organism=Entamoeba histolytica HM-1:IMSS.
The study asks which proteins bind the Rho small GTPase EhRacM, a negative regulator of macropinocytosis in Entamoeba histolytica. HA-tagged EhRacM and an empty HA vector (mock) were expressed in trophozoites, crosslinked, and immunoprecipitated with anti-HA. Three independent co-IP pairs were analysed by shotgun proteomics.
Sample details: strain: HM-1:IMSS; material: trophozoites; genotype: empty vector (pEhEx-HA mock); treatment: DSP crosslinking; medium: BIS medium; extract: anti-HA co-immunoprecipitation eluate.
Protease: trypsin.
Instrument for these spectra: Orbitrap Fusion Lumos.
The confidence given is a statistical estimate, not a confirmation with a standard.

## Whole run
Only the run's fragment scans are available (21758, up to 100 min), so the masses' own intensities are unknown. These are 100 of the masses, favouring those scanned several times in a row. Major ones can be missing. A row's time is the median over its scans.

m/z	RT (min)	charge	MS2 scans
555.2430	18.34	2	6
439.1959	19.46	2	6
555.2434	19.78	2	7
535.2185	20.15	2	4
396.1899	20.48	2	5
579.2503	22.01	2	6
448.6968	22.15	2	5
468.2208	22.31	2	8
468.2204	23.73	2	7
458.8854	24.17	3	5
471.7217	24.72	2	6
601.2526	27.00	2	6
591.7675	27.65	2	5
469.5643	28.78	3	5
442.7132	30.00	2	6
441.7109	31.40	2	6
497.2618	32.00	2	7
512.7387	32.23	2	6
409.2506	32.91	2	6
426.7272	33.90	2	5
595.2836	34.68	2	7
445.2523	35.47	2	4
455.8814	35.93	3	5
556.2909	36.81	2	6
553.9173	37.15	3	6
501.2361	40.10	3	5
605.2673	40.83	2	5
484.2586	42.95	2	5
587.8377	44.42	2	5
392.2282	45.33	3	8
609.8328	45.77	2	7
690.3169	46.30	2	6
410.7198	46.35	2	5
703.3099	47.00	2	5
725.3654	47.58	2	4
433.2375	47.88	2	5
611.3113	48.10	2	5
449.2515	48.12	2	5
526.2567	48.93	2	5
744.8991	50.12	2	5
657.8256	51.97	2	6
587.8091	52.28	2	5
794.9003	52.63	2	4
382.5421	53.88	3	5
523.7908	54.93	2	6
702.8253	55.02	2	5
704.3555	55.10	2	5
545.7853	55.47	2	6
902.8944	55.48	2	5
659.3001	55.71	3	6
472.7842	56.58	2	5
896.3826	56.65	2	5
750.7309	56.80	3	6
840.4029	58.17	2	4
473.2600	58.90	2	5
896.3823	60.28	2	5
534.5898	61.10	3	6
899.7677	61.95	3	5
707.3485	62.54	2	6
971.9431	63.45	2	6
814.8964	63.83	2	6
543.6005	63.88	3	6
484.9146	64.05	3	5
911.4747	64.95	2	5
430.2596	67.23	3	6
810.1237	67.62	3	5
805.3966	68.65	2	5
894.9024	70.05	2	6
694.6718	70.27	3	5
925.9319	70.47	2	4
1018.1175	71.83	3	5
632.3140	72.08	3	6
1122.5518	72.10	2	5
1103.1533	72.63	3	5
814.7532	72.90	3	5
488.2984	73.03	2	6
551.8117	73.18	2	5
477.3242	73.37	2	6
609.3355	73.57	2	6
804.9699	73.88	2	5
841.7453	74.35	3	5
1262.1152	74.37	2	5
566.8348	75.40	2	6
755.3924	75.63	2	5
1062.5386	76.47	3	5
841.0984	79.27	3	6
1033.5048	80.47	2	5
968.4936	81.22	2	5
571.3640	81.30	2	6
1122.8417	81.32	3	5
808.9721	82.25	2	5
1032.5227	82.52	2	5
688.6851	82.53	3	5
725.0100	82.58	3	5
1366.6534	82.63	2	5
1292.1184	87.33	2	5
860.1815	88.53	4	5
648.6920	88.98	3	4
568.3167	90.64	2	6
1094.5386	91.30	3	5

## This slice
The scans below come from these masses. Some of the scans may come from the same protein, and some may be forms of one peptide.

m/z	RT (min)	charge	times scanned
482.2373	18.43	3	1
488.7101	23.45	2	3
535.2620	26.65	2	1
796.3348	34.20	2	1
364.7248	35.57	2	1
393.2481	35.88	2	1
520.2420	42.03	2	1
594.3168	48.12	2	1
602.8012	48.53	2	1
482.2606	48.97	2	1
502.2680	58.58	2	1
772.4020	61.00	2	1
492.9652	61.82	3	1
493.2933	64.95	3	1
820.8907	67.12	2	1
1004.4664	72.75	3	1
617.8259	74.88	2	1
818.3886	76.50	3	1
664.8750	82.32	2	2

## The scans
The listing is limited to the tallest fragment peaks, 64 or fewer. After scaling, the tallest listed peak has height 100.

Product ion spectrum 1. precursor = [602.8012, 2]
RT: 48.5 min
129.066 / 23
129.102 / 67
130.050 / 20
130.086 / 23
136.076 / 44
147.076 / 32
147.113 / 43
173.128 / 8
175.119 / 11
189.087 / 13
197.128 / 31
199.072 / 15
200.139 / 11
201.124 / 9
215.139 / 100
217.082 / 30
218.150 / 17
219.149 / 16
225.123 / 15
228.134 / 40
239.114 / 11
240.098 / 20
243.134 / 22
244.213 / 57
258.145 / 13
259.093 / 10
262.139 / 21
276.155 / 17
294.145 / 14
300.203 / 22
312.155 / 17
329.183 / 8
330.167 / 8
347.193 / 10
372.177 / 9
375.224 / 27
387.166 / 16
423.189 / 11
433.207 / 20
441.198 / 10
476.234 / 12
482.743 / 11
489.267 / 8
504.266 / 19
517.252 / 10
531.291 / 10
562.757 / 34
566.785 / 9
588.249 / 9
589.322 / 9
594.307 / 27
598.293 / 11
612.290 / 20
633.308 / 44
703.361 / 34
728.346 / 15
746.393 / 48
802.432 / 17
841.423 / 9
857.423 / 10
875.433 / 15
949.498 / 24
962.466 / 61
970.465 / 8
Fragment annotation: 215.139 a2; 129.102 y1-H2O; 962.466 y8; 746.393 y6; 633.308 y5; 147.113 y1; 375.224 y3; 130.086 y1-NH3; 243.134 b2; 504.266 y4; 312.155 b3-H2O; 276.155 y2; 875.433 y7; 225.123 b2-H2O; 258.145 y2-H2O; 857.423 y7-H2O; 441.198 b4-H2O; 372.177 int EIE; 330.167 b3
Peptide: ELSEIEEVEK
Conf.: 0.99
Alternative assignments: none found

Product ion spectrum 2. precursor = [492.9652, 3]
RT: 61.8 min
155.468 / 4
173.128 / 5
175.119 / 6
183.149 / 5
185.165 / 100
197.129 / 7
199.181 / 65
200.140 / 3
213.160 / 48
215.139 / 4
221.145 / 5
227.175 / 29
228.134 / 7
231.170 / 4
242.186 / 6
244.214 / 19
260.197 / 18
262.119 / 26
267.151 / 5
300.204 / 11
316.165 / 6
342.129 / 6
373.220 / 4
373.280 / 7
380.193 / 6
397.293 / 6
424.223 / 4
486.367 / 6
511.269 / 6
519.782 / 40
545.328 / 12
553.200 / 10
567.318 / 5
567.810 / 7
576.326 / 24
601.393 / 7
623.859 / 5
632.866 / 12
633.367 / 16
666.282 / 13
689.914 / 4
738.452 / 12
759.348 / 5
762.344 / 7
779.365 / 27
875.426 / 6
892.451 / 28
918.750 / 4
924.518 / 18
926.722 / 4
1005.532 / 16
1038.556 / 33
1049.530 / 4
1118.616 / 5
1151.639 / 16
Fragment annotation: 185.165 a2; 199.181 int LI-CO; 213.160 b2; 519.782 y9²⁺; 1038.556 y9; 227.175 int LI; 576.326 y10²⁺; 924.518 y8; 260.197 y2; 633.367 y11²⁺+i; 1151.639 y10; 738.452 y6; 632.866 y11²⁺; 373.280 y3; 601.393 y5; 228.134 int IN; 567.810 y10-NH3²⁺; 486.367 y4; 242.186 y2-H2O; 511.269 y9-NH3²⁺; 567.318 y10-H2O²⁺; 623.859 y11-H2O²⁺; 200.140 int IN-CO
Peptide: VLIINGEHDIIIK
Conf.: 0.99
Alternative assignments: none found

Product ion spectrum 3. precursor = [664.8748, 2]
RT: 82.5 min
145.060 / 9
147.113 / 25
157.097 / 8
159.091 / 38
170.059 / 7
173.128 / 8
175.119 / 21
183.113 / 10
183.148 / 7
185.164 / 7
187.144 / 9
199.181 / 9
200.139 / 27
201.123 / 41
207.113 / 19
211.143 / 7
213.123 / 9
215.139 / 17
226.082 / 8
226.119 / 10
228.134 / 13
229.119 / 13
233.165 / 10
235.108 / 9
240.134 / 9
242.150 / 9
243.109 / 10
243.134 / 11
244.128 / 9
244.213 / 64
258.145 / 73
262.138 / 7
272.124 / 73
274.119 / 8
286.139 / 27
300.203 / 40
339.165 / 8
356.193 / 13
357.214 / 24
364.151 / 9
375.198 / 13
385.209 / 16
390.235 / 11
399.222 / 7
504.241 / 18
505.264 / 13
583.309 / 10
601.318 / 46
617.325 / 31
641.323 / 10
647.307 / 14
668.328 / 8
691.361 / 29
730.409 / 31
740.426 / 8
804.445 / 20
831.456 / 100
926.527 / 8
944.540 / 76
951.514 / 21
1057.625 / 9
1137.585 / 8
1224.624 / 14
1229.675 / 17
Fragment annotation: 831.456 y7; 944.540 y8; 272.124 b3; 730.409 y6; 617.325 y5; 286.139 int GDI; 357.214 a4; 175.119 y1; 504.241 y4; 1229.675 y11; 385.209 b4; 375.198 y3; 244.128 a3; 1057.625 y9; 926.527 y8-H2O; 157.097 b2; 399.222 int GDIL
Peptide: VGDILTLLEAER
Conf.: 0.99
Alternative assignments: none found

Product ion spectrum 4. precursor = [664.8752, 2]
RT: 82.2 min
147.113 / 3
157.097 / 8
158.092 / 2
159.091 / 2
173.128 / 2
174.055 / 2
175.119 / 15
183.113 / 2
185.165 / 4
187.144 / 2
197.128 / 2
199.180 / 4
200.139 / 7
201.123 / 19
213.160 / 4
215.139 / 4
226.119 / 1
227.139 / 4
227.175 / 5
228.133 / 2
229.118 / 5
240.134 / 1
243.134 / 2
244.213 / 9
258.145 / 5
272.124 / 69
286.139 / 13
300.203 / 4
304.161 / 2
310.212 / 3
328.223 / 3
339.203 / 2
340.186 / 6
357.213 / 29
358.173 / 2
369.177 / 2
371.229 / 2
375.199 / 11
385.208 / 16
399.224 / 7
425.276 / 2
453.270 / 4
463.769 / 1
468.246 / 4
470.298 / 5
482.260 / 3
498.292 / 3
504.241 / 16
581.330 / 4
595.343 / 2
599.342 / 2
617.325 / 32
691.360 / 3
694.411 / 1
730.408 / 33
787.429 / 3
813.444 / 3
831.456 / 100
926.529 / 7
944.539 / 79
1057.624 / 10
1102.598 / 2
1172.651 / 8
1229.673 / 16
The same precursor as scan 3 and at about the same time. Shared peaks include that scan's y3, y4, y5, y6, y7, y8, y9 and y11.
Fragment annotation: 831.456 y7; 944.539 y8; 272.124 b3; 730.408 y6; 617.325 y5; 357.213 a4; 201.123 int DI-CO; 1229.673 y11; 385.208 b4; 504.241 y4; 175.119 y1; 286.139 int GDI; 375.199 y3; 1057.624 y9; 1172.651 y10; 157.097 b2; 926.529 y8-H2O; 399.224 int GDIL; 470.298 a5; 229.118 int DI; 227.175 int IL; 199.180 int IL-CO; 215.139 int LT; 581.330 b6-H2O; 310.212 int ILT-H2O; 498.292 b5; 813.444 y7-H2O; 328.223 int ILT; 304.161 y2; 187.144 int LT-CO; 358.173 y3-NH3; 243.134 int LE; 197.128 int LT-H2O; 158.092 y1-NH3; 599.342 b6; 694.411 b7-H2O; 463.769 y8-H2O²⁺
Peptide: VGDILTLLEAER
Conf.: 0.99
Alternative assignments: none found

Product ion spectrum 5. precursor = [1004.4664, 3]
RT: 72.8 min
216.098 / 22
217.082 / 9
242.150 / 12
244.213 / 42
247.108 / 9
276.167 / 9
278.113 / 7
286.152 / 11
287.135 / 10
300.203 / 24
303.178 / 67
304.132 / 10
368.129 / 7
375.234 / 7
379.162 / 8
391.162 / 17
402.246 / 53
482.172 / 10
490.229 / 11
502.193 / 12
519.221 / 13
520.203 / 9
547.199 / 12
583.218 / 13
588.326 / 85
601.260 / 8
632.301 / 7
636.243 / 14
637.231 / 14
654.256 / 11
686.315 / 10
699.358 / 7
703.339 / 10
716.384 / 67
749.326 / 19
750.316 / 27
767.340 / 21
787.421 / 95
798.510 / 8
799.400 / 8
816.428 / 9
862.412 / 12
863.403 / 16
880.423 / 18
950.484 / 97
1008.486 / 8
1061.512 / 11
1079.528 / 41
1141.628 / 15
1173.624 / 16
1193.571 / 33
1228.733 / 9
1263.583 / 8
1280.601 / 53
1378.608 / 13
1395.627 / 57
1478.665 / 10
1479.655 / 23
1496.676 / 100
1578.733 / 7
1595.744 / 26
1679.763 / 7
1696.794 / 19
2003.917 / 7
Fragment annotation: 1496.676 y12; 950.484 y7; 787.421 y6; 588.326 y4; 303.178 y2; 716.384 y5; 1395.627 y11; 1280.601 y10; 402.246 y3; 1079.528 y8; 1193.571 y9; 750.316 b7-NH3; 1595.744 y13; 1479.655 y12-NH3; 216.098 int NT; 767.340 b7; 1696.794 y14; 749.326 b7-H2O; 880.423 b8; 863.403 b8-NH3; 636.243 b6-H2O; 637.231 b6-NH3; 519.221 b5-CH4SO; 1378.608 y11-NH3; 583.218 b5; 242.150 int IQ; 862.412 b8-H2O; 286.152 y2-NH3; 654.256 b6; 1061.512 y8-H2O; 1478.665 y12-H2O; 703.339 b7-CH4SO; 287.135 int NTA; 482.172 b4; 304.132 b3-CH4SO; 816.428 b8-CH4SO; 217.082 int TD; 1263.583 y10-NH3; 1008.486 b9; 379.162 int YNT; 699.358 y5-NH3; 2003.917 y17; 368.129 b3; 1679.763 y14-NH3; 278.113 int YN; 1578.733 y13-NH3
Peptide: GM[+15.9949]YNTALIQSGYTVTDSNEYAQWVQR
Conf.: 0.99
Alternative assignments: none found

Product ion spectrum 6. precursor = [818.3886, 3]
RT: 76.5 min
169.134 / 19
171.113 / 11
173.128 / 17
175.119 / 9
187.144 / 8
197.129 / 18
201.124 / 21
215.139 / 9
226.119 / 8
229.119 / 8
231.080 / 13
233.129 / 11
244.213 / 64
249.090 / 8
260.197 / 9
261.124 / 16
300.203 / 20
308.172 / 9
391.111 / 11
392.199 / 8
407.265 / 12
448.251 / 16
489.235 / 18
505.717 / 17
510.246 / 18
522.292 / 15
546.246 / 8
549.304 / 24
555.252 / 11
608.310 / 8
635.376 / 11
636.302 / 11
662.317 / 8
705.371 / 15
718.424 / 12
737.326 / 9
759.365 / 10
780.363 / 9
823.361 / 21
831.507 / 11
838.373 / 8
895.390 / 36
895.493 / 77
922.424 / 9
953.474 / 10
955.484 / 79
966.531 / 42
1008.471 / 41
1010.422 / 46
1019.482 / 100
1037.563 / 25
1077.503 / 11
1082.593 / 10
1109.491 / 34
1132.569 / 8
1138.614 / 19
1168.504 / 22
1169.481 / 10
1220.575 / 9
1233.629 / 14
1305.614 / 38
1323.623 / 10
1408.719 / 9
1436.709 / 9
Fragment annotation: 895.493 y7; 966.531 y8; 1008.471 b10; 895.390 b9; 1037.563 y9; 1168.504 b11; 1138.614 y10; 489.235 int PYID; 448.251 y7²⁺; 522.292 y4; 407.265 y3; 635.376 y5; 636.302 int PYIDF; 171.113 b2; 260.197 y2; 780.363 b8
Peptide: GLGNHATEDLC[+57.0215]M[+15.9949]TAAPYIDFLK
Conf.: 0.99
Alternative assignments: none found

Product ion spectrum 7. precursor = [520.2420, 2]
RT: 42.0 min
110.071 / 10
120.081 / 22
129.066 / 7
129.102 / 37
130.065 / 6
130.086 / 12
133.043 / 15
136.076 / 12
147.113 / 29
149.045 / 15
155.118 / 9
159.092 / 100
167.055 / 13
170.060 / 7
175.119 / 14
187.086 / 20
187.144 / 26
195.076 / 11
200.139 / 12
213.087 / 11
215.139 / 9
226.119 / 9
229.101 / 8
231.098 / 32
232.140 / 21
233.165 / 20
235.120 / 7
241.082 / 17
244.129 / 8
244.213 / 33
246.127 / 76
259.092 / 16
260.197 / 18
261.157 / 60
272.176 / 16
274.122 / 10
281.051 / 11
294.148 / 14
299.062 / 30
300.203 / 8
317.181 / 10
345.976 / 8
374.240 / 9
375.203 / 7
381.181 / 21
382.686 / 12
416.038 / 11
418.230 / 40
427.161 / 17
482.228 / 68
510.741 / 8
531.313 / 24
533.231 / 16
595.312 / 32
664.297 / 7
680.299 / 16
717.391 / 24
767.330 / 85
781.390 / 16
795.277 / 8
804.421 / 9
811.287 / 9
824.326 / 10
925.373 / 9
Fragment annotation: 159.092 immonium W; 482.228 y4; 418.230 y4-CH4SO; 129.102 y1-H2O; 231.098 a2; 595.312 y5; 147.113 y1; 717.391 y6-CH4SO; 531.313 y5-CH4SO; 381.181 y3; 427.161 b3-H2O; 241.082 b2-H2O; 259.092 b2; 781.390 y6; 294.148 y2; 130.086 y1-NH3; 382.686 y6-NH3²⁺; 317.181 y3-CH4SO
Peptide: EEWITSM[+15.9949]K
Conf.: 0.99
Alternative assignments: none found

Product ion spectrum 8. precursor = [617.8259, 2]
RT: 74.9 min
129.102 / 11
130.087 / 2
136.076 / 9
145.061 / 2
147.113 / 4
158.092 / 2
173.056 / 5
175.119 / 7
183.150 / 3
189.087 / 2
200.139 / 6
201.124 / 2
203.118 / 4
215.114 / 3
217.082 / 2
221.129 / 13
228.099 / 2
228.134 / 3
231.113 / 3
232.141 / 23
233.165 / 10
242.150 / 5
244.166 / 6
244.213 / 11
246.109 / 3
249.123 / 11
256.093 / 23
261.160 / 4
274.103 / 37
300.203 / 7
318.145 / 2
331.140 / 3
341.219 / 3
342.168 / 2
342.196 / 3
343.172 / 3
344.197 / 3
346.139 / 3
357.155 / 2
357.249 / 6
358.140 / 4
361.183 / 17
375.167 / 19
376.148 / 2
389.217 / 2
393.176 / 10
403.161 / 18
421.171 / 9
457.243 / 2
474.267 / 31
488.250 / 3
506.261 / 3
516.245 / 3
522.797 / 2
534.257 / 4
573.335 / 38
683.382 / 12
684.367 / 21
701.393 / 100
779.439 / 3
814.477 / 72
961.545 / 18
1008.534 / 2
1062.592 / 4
Fragment annotation: 701.393 y6; 814.477 y7; 573.335 y5; 274.103 b3; 474.267 y4; 232.141 y2; 256.093 b3-H2O; 684.367 y6-NH3; 403.161 b4-H2O; 961.545 y8; 361.183 y3; 221.129 int TF-CO; 683.382 y6-H2O; 249.123 int TF; 233.165 int FI-CO; 393.176 a4; 421.171 b4; 175.119 y1; 200.139 int QV-CO; 173.056 b2; 242.150 int IQ; 1062.592 y9; 261.160 int FI; 534.257 b5; 506.261 a5; 228.134 int QV; 341.219 int IQV; 343.172 y3-H2O; 342.196 y6-H2O²⁺; 215.114 y2-NH3; 231.113 int TF-H2O; 516.245 b5-H2O; 246.109 a3; 158.092 y1-NH3; 457.243 y4-NH3; 389.217 int FIQ; 217.082 int DT; 145.061 a2; 522.797 y9-H2O²⁺; 189.087 int DT-CO
Peptide: GDTFIQVLEGR
Conf.: 0.99
Alternative assignments: none found

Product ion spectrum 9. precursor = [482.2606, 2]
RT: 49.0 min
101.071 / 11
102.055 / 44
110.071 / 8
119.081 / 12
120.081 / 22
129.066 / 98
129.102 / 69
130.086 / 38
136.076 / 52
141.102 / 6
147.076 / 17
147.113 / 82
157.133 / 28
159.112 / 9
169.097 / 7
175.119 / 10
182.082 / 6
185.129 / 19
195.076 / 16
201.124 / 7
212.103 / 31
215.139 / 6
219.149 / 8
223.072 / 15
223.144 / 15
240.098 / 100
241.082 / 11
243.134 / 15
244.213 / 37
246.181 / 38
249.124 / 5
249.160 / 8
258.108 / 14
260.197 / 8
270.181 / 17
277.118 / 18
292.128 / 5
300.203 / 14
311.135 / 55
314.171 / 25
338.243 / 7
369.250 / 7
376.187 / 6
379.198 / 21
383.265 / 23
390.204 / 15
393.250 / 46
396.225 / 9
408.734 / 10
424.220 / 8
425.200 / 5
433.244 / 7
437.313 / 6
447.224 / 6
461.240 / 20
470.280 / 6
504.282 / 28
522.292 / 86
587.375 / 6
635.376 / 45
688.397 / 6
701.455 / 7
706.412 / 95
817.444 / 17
Fragment annotation: 240.098 b2-H2O; 706.412 y6; 522.292 y4; 147.113 y1; 129.102 y1-H2O; 311.135 b3-H2O; 393.250 y3; 635.376 y5; 102.055 a1; 130.086 y1-NH3; 246.181 y2; 157.133 int AI-CO; 504.282 y4-H2O; 314.171 int AIE; 120.081 immonium F; 461.240 int AIEF; 185.129 int AI; 277.118 int EF; 817.444 y7-NH3; 243.134 int IE; 390.204 int IEF; 258.108 b2; 241.082 b2-NH3; 101.071 immonium Q; 408.734 y7-H2O²⁺; 424.220 b4-H2O; 376.187 int EFV; 688.397 y6-H2O; 215.139 int IE-CO; 249.124 int EF-CO; 425.200 b4-NH3
Peptide: EQAIEFVK
Conf.: 0.99
Alternative assignments: none found

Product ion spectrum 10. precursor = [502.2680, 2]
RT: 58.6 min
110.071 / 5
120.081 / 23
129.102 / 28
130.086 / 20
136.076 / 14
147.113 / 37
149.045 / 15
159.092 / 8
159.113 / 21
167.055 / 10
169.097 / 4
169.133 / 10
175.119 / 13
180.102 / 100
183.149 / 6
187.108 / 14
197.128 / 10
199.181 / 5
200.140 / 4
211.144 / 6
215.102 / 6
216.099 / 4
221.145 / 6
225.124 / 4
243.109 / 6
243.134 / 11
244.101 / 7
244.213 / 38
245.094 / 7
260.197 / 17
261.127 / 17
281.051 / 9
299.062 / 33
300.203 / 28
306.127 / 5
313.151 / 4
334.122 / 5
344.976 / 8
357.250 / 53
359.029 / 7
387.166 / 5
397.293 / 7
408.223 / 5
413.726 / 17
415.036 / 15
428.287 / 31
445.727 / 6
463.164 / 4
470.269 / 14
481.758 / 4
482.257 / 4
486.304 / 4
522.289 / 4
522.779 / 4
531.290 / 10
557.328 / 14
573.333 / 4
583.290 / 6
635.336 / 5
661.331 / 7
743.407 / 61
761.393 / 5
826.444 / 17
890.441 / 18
Fragment annotation: 743.407 y6; 357.250 y3; 147.113 y1; 428.287 y4; 129.102 y1-H2O; 130.086 y1-NH3; 890.441 y7; 826.444 y7-CH4SO; 260.197 y2; 261.127 b2; 413.726 y7-CH4SO²⁺; 557.328 y5; 470.269 precursor-CH4SO²⁺; 197.128 b2-CH4SO; 159.092 immonium W; 583.290 b5-CH4SO; 445.727 y7²⁺; 387.166 int WEA; 463.164 int M[+15.9949]WE
Peptide: IM[+15.9949]WEAPLK
Conf.: 0.99
Alternative assignments: none found

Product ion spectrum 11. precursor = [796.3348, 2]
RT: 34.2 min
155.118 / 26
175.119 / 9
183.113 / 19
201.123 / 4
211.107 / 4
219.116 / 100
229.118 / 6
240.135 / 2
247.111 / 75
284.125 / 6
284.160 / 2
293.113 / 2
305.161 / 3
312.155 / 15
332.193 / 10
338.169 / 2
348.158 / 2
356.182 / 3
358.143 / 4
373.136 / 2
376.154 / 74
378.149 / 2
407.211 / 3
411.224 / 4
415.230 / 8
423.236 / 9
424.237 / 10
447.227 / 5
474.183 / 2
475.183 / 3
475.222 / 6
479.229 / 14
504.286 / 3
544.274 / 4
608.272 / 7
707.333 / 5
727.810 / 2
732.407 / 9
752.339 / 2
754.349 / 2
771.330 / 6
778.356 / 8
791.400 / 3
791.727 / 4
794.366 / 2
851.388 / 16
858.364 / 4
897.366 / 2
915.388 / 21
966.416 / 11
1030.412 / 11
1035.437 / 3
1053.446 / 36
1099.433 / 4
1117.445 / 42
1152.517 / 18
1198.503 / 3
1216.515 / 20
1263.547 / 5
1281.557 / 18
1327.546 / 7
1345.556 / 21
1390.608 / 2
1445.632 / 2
Fragment annotation: 219.116 a2; 247.111 b2; 376.154 b3; 1117.445 y10; 1053.446 y10-CH4SO; 1345.556 y12; 915.388 y8; 1216.515 y11; 183.113 b2-CH4SO; 1152.517 y11-CH4SO; 1281.557 y12-CH4SO; 851.388 y8-CH4SO; 312.155 b3-CH4SO; 479.229 y4; 1030.412 y9; 966.416 y9-CH4SO; 332.193 y3; 415.230 y4-CH4SO; 608.272 y5; 1327.546 y12-H2O; 771.330 y6; 229.118 int VE; 475.222 b4; 707.333 y6-CH4SO; 447.227 a4; 1099.433 y10-H2O; 358.143 b3-H2O; 858.364 y7; 544.274 y5-CH4SO; 411.224 b4-CH4SO; 201.123 int VE-CO; 211.107 int VE-H2O; 1198.503 y11-H2O; 794.366 y7-CH4SO; 293.113 int YE; 348.158 a3
Peptide: M[+15.9949]VEVSDGSYEM[+15.9949]GQK
Conf.: 0.99
Alternative assignments: none found

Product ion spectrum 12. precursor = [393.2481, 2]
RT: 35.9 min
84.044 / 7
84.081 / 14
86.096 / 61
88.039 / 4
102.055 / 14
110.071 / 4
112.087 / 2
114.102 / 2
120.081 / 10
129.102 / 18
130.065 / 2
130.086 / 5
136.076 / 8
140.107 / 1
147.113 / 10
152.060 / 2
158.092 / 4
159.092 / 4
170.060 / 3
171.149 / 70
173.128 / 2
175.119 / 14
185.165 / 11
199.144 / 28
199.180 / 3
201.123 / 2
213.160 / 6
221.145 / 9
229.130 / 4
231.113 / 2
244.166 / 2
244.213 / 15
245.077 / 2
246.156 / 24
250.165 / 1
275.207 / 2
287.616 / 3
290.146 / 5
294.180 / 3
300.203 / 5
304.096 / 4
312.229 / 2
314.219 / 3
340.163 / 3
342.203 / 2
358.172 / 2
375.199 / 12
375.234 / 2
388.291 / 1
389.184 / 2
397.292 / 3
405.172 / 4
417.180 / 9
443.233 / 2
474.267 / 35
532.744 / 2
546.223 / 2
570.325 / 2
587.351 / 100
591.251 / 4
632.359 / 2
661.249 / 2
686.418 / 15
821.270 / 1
Fragment annotation: 587.351 y5; 171.149 a2; 86.096 immonium L/I; 474.267 y4; 199.144 b2; 246.156 y2; 686.418 y6; 102.055 immonium E; 175.119 y1; 375.199 y3; 185.165 int VI-CO; 84.044 immonium E-H2O; 213.160 int VI; 229.130 y2-NH3; 158.092 y1-NH3; 294.180 y5²⁺; 358.172 y3-NH3; 570.325 y5-NH3; 112.087 immonium R-NH3; 342.203 int IVE; 312.229 b3
Peptide: VVIVEAR
Conf.: 0.99
Alternative assignments: none found

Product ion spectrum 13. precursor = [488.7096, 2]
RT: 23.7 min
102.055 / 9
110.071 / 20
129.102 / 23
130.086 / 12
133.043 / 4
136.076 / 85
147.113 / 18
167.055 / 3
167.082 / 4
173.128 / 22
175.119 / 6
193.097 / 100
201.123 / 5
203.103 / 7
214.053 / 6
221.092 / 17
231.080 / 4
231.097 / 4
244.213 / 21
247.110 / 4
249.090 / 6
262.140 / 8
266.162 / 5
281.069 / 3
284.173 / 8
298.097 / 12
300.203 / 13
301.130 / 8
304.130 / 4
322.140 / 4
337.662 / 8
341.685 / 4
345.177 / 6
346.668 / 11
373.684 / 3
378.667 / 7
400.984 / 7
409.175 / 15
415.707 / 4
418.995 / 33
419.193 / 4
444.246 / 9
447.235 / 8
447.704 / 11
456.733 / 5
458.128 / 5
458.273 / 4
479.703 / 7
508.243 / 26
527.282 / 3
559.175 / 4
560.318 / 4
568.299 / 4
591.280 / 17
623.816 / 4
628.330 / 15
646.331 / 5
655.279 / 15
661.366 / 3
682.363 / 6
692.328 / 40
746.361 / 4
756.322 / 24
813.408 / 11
Fragment annotation: 193.097 a2; 136.076 immonium Y; 692.328 y6-CH4SO; 508.243 y4; 756.322 y6; 129.102 y1-H2O; 147.113 y1; 221.092 b2; 591.280 y5-CH4SO; 409.175 y3; 655.279 y5; 130.086 y1-NH3; 346.668 y6-CH4SO²⁺; 444.246 y4-CH4SO; 262.140 y2; 378.667 y6²⁺; 479.703 precursor-H2O²⁺; 249.090 int TM[+15.9949]; 345.177 y3-CH4SO; 304.130 b3-H2O; 231.080 int TM[+15.9949]-H2O; 322.140 b3; 247.110 int M[+15.9949]V
Peptide: GYTM[+15.9949]VM[+15.9949]DK
Conf.: 0.99
Alternative assignments: none found
Likely also present: C[+57.0215]HC[+57.0215]TEDTLYHK, 3+, precursor 488.54. Ions: 284.173 y2; 298.097 b2; 447.235 y3; 458.128 b3; 559.175 b4; 560.318 y4; 661.366 y5

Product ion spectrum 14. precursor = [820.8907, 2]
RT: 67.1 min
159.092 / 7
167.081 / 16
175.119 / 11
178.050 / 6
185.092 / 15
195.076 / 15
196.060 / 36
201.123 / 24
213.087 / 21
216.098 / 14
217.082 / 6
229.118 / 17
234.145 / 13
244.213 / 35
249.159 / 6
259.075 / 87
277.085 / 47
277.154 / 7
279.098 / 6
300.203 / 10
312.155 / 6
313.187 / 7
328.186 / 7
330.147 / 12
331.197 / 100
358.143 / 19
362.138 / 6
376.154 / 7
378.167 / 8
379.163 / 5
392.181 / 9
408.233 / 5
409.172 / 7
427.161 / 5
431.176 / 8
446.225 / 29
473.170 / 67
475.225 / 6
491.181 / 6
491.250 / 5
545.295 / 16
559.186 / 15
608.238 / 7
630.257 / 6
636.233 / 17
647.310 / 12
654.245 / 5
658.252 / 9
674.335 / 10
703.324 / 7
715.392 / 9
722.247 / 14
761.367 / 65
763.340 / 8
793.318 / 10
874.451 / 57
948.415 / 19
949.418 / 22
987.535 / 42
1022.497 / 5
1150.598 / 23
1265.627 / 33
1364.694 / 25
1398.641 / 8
Fragment annotation: 331.197 y3; 259.075 b2-H2O; 473.170 b4-H2O; 761.367 y7; 874.451 y8; 277.085 b2; 987.535 y9; 1265.627 y11; 446.225 y4; 1364.694 y12; 201.123 int IS; 1150.598 y10; 213.087 b2-CH4SO; 358.143 b3-H2O; 636.233 b5-H2O; 167.081 int PS-H2O; 545.295 y5; 185.092 int PS; 234.145 y2; 674.335 y6; 392.181 int DYL; 378.167 int VDY; 431.176 int SEVD; 313.187 y3-H2O; 376.154 b3; 277.154 int YL; 249.159 int YL-CO; 279.098 int DY; 362.138 int M[+15.9949]VD; 312.155 b3-CH4SO; 491.181 b4; 217.082 int SE; 491.250 int VDYL; 654.245 b5
Peptide: EM[+15.9949]VDYLISEVDPSK
Conf.: 0.99
Alternative assignments: none found
Likely also present: DLVVDNHEVTM[+15.9949]QIWDTAGNER, 3+, precursor 820.05. Ions: 175.119 y1; 229.118 b2; 328.186 b3; 475.225 y4; 647.310 y6; 948.415 y8

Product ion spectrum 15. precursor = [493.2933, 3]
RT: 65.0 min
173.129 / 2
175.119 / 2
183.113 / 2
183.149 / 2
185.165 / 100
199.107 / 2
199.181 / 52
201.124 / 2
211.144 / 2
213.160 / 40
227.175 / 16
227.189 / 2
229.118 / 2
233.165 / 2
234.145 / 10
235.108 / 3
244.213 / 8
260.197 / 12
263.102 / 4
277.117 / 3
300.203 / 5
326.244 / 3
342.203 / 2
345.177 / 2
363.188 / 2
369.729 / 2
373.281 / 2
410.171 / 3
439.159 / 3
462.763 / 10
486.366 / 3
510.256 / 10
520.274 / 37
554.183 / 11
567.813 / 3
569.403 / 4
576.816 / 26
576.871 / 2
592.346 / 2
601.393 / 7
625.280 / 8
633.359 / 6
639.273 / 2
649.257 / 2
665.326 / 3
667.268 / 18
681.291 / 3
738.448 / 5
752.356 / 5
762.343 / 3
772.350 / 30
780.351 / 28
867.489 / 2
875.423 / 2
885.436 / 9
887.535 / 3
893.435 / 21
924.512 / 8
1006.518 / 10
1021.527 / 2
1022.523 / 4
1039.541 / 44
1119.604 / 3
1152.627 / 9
Against scan 2, this peptide measures about 0.98 Da heavier. The peaks in common include that scan's b2, y2, y3, y4, y5, y6 and y8. Shifted by that mass, divided by the ion's charge: that scan's y9 to 1039.541, y9²⁺ to 520.274, y10 to 1152.627, y10²⁺ to 576.816, y11²⁺ to 633.359.
Fragment annotation: 185.165 a2; 199.181 int LI-CO; 1039.541 y9; 213.160 b2; 520.274 y9²⁺; 576.816 y10²⁺; 227.175 int LI; 260.197 y2; 462.763 y8²⁺; 1152.627 y10; 924.512 y8; 601.393 y5; 633.359 y11²⁺; 738.448 y6; 1022.523 y9-NH3; 567.813 y10-H2O²⁺; 486.366 y4; 439.159 int N[+0.9840]GEH; 326.244 b3; 229.118 int IN[+0.9840]; 369.729 y6²⁺; 201.124 int IN[+0.9840]-CO; 373.281 y3; 1021.527 y9-H2O; 342.203 int IIN[+0.9840]; 867.489 y7
Peptide: VLIIN[+0.9840]GEHDIIIK
Conf.: 0.99
Alternative assignments: none found

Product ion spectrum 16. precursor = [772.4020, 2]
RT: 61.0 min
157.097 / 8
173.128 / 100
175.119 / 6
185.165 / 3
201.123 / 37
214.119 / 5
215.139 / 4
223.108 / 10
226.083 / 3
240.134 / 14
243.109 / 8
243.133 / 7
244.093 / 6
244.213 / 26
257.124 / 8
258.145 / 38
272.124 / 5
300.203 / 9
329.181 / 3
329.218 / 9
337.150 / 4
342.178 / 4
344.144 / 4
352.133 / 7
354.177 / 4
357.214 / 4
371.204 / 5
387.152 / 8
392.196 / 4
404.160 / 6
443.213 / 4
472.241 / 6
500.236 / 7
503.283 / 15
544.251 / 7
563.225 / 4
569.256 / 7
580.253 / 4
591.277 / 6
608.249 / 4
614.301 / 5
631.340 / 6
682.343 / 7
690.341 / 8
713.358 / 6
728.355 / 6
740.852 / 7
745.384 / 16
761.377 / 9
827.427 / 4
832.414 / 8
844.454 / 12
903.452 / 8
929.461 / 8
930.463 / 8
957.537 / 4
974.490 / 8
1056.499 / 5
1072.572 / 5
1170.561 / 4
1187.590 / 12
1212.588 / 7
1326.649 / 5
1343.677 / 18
Fragment annotation: 173.128 a2; 258.145 b3; 201.123 b2; 1343.677 y12; 745.384 y6; 503.283 y4; 240.134 b3-H2O; 1187.590 y10; 844.454 y7; 329.218 a4; 387.152 int GVDD; 243.109 int NQ; 157.097 int VG; 682.343 b7-H2O; 243.133 y2-H2O; 569.256 b6-H2O; 472.241 b5; 244.093 int NE; 728.355 y6-NH3; 713.358 y13-NH3²⁺; 631.340 y5; 371.204 int NQK; 1326.649 y12-NH3; 1072.572 y9; 214.119 int VN; 272.124 int GVD; 827.427 y7-NH3; 957.537 y8; 1170.561 y10-NH3; 357.214 b4; 342.178 int VNQ; 443.213 int VDDI; 344.144 int DDI; 226.083 int NE-H2O
Peptide: TVGVDDIVNQKNEL
Conf.: 0.99
Alternative assignments: none found

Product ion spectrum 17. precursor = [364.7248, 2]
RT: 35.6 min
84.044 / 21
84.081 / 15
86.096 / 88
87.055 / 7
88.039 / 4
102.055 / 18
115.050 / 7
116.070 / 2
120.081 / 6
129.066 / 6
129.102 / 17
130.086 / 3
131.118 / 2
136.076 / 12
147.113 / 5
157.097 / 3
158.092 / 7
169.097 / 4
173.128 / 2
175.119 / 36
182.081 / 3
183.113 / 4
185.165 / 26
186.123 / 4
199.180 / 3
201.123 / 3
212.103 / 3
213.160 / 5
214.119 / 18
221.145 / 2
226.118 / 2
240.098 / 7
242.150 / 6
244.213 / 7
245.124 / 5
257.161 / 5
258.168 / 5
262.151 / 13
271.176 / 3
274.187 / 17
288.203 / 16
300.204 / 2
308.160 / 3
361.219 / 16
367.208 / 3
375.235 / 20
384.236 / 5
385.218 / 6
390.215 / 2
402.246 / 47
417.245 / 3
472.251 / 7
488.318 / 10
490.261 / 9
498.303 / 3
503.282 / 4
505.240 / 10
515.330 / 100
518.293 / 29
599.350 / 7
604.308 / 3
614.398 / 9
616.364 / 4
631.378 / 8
Fragment annotation: 515.330 y4; 86.096 immonium L/I; 402.246 y3; 175.119 y1; 185.165 int VL-CO; 84.044 immonium Q-NH3; 214.119 b3; 129.102 int GV-CO; 274.187 y2; 614.398 y5; 87.055 a2; 158.092 y1-NH3; 115.050 b2; 385.218 y3-NH3; 242.150 int LQ; 258.168 y4²⁺; 257.161 y2-NH3; 213.160 int VL; 384.236 y3-H2O; 186.123 a3; 498.303 y4-NH3; 157.097 int GV
Peptide: GGVLQVR
Conf.: 0.98
Alternative assignments: none found

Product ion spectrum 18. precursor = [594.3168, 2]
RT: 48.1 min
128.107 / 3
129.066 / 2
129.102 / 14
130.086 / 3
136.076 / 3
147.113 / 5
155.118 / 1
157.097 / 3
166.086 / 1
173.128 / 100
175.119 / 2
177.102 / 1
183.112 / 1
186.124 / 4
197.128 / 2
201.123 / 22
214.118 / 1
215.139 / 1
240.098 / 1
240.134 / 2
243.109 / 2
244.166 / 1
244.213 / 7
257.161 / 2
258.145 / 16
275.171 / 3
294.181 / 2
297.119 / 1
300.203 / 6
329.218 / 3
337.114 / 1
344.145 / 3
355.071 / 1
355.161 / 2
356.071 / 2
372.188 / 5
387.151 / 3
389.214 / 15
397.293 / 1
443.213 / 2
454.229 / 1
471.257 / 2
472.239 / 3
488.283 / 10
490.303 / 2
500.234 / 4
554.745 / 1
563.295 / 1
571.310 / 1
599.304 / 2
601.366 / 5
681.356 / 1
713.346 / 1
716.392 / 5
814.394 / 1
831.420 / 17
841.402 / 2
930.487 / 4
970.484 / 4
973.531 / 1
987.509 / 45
Against scan 16, the neutral mass is about 356.17 Da lighter. The peaks in common include scan 16's b2, b3 and b5. Moved by the same mass: scan 16's y4 to 147.113 (y1 here), y5 to 275.171 (y2 here), y6 to 389.214 (y3 here), y7 to 488.283 (y4 here), y8 to 601.366 (y5 here).
Fragment annotation: 173.128 a2; 987.509 y9; 201.123 b2; 831.420 y7; 258.145 b3; 389.214 y3; 129.102 y1-H2O; 488.283 y4; 716.392 y6; 601.366 y5; 372.188 y3-NH3; 147.113 y1; 970.484 y9-NH3; 186.124 int VN-CO; 930.487 y8; 157.097 int VG; 387.151 int GVDD; 275.171 y2; 472.239 b5; 130.086 y1-NH3; 344.145 int DDI; 243.109 int NQ; 471.257 y4-NH3; 240.134 b3-H2O; 257.161 y2-H2O; 443.213 int VDDI; 454.229 b5-H2O; 214.118 int VN; 814.394 y7-NH3; 183.112 b2-H2O
Peptide: TVGVDDIVNQK
Conf.: 0.99
Alternative assignments: none found

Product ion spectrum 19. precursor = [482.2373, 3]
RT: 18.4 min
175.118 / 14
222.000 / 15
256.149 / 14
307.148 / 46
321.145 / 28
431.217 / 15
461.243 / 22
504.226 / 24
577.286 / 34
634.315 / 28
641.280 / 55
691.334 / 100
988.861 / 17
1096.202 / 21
Fragment annotation: 691.334 y7; 641.280 b5; 577.286 b5-CH4SO; 634.315 y6; 321.145 b5²⁺; 504.226 b4; 175.118 y1
Peptide: M[+15.9949]RAEHIGTGETAR
Conf.: 0.90
Alternative assignments: none found

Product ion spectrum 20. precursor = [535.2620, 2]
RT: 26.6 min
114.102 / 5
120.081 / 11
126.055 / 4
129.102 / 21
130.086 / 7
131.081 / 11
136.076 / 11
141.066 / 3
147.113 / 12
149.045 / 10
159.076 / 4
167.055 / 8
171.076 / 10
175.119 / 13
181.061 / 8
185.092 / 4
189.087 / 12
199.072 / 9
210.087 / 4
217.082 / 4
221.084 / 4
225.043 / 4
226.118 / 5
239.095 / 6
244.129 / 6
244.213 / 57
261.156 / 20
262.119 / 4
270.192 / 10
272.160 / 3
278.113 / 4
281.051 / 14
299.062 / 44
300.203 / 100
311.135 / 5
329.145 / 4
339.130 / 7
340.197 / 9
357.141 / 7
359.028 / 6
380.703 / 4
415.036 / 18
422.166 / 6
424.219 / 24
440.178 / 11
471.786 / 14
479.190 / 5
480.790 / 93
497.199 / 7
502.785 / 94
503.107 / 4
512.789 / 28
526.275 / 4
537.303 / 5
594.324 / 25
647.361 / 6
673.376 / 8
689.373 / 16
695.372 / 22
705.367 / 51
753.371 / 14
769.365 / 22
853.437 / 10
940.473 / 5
Fragment annotation: 594.324 y5; 424.219 y3; 695.372 y6; 129.102 y1-H2O; 261.156 y2; 147.113 y1; 189.087 a2; 136.076 immonium Y; 853.437 y8; 199.072 b2-H2O; 130.086 y1-NH3; 357.141 b4-H2O; 244.129 y2-NH3; 940.473 y9; 537.303 y4; 217.082 b2
Peptide: ESGTTGIYNK
Conf.: 0.99
Alternative assignments: none found

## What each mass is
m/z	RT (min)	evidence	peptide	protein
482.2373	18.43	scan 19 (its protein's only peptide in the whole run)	M[+15.9949]RAEHIGTGETAR	Chaperone protein dnaK, putative (C4M7P0) (rests on one peptide)
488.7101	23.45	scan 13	GYTM[+15.9949]VM[+15.9949]DK	(2r)-phospho-3-sulfolactate synthase, putative (C4M5W1)
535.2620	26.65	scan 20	ESGTTGIYNK	(2r)-phospho-3-sulfolactate synthase, putative (C4M5W1)
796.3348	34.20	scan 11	M[+15.9949]VEVSDGSYEM[+15.9949]GQK	(2r)-phospho-3-sulfolactate synthase, putative (C4M5W1)
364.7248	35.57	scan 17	GGVLQVR	40S ribosomal protein S28, putative (C4LZQ8)
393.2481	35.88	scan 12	VVIVEAR	(2r)-phospho-3-sulfolactate synthase, putative (C4M5W1)
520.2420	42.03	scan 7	EEWITSM[+15.9949]K	(2r)-phospho-3-sulfolactate synthase, putative (C4M5W1)
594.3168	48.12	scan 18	TVGVDDIVNQK	90 kDa heat shock protein, putative (C4M3S9)
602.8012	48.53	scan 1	ELSEIEEVEK	90 kDa heat shock protein, putative (C4M3S9)
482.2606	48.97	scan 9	EQAIEFVK	90 kDa heat shock protein, putative (C4M3S9)
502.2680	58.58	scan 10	IM[+15.9949]WEAPLK	(2r)-phospho-3-sulfolactate synthase, putative (C4M5W1)
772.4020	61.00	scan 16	TVGVDDIVNQKNEL	90 kDa heat shock protein, putative (C4M3S9)
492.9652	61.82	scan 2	VLIINGEHDIIIK	90 kDa heat shock protein, putative (C4M3S9)
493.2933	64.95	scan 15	VLIIN[+0.9840]GEHDIIIK	90 kDa heat shock protein, putative (C4M3S9)
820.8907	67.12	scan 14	EM[+15.9949]VDYLISEVDPSK	(2r)-phospho-3-sulfolactate synthase, putative (C4M5W1)
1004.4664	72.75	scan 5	GM[+15.9949]YNTALIQSGYTVTDSNEYAQWVQR	90 kDa heat shock protein, putative (C4M3S9)
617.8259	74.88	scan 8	GDTFIQVLEGR	(2r)-phospho-3-sulfolactate synthase, putative (C4M5W1)
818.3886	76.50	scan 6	GLGNHATEDLC[+57.0215]M[+15.9949]TAAPYIDFLK	(2r)-phospho-3-sulfolactate synthase, putative (C4M5W1)
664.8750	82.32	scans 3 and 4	VGDILTLLEAER	40S ribosomal protein S28, putative (C4LZQ8)

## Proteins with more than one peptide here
- Scans 1, 2, 5, 9, 15, 16 and 18: 6 peptides of 90 kDa heat shock protein, putative (EHI_163480, C4M3S9). These scans cover residues 620-632, 643-676, 681-690 and 698-711 of its 711 residues.
- Scans 3, 4 and 17: 2 peptides of 40S ribosomal protein S28, putative (EHI_038860, C4LZQ8). These scans cover residues 26-32 and 52-63 of its 69 residues.
- Scans 6, 7, 8, 10, 11, 12, 13, 14 and 20: 9 peptides of (2r)-phospho-3-sulfolactate synthase, putative (EHI_026480, C4M5W1). These scans cover residues 22-51, 107-120, 152-159, 168-184, 191-212 and 248-258 of its 259 residues.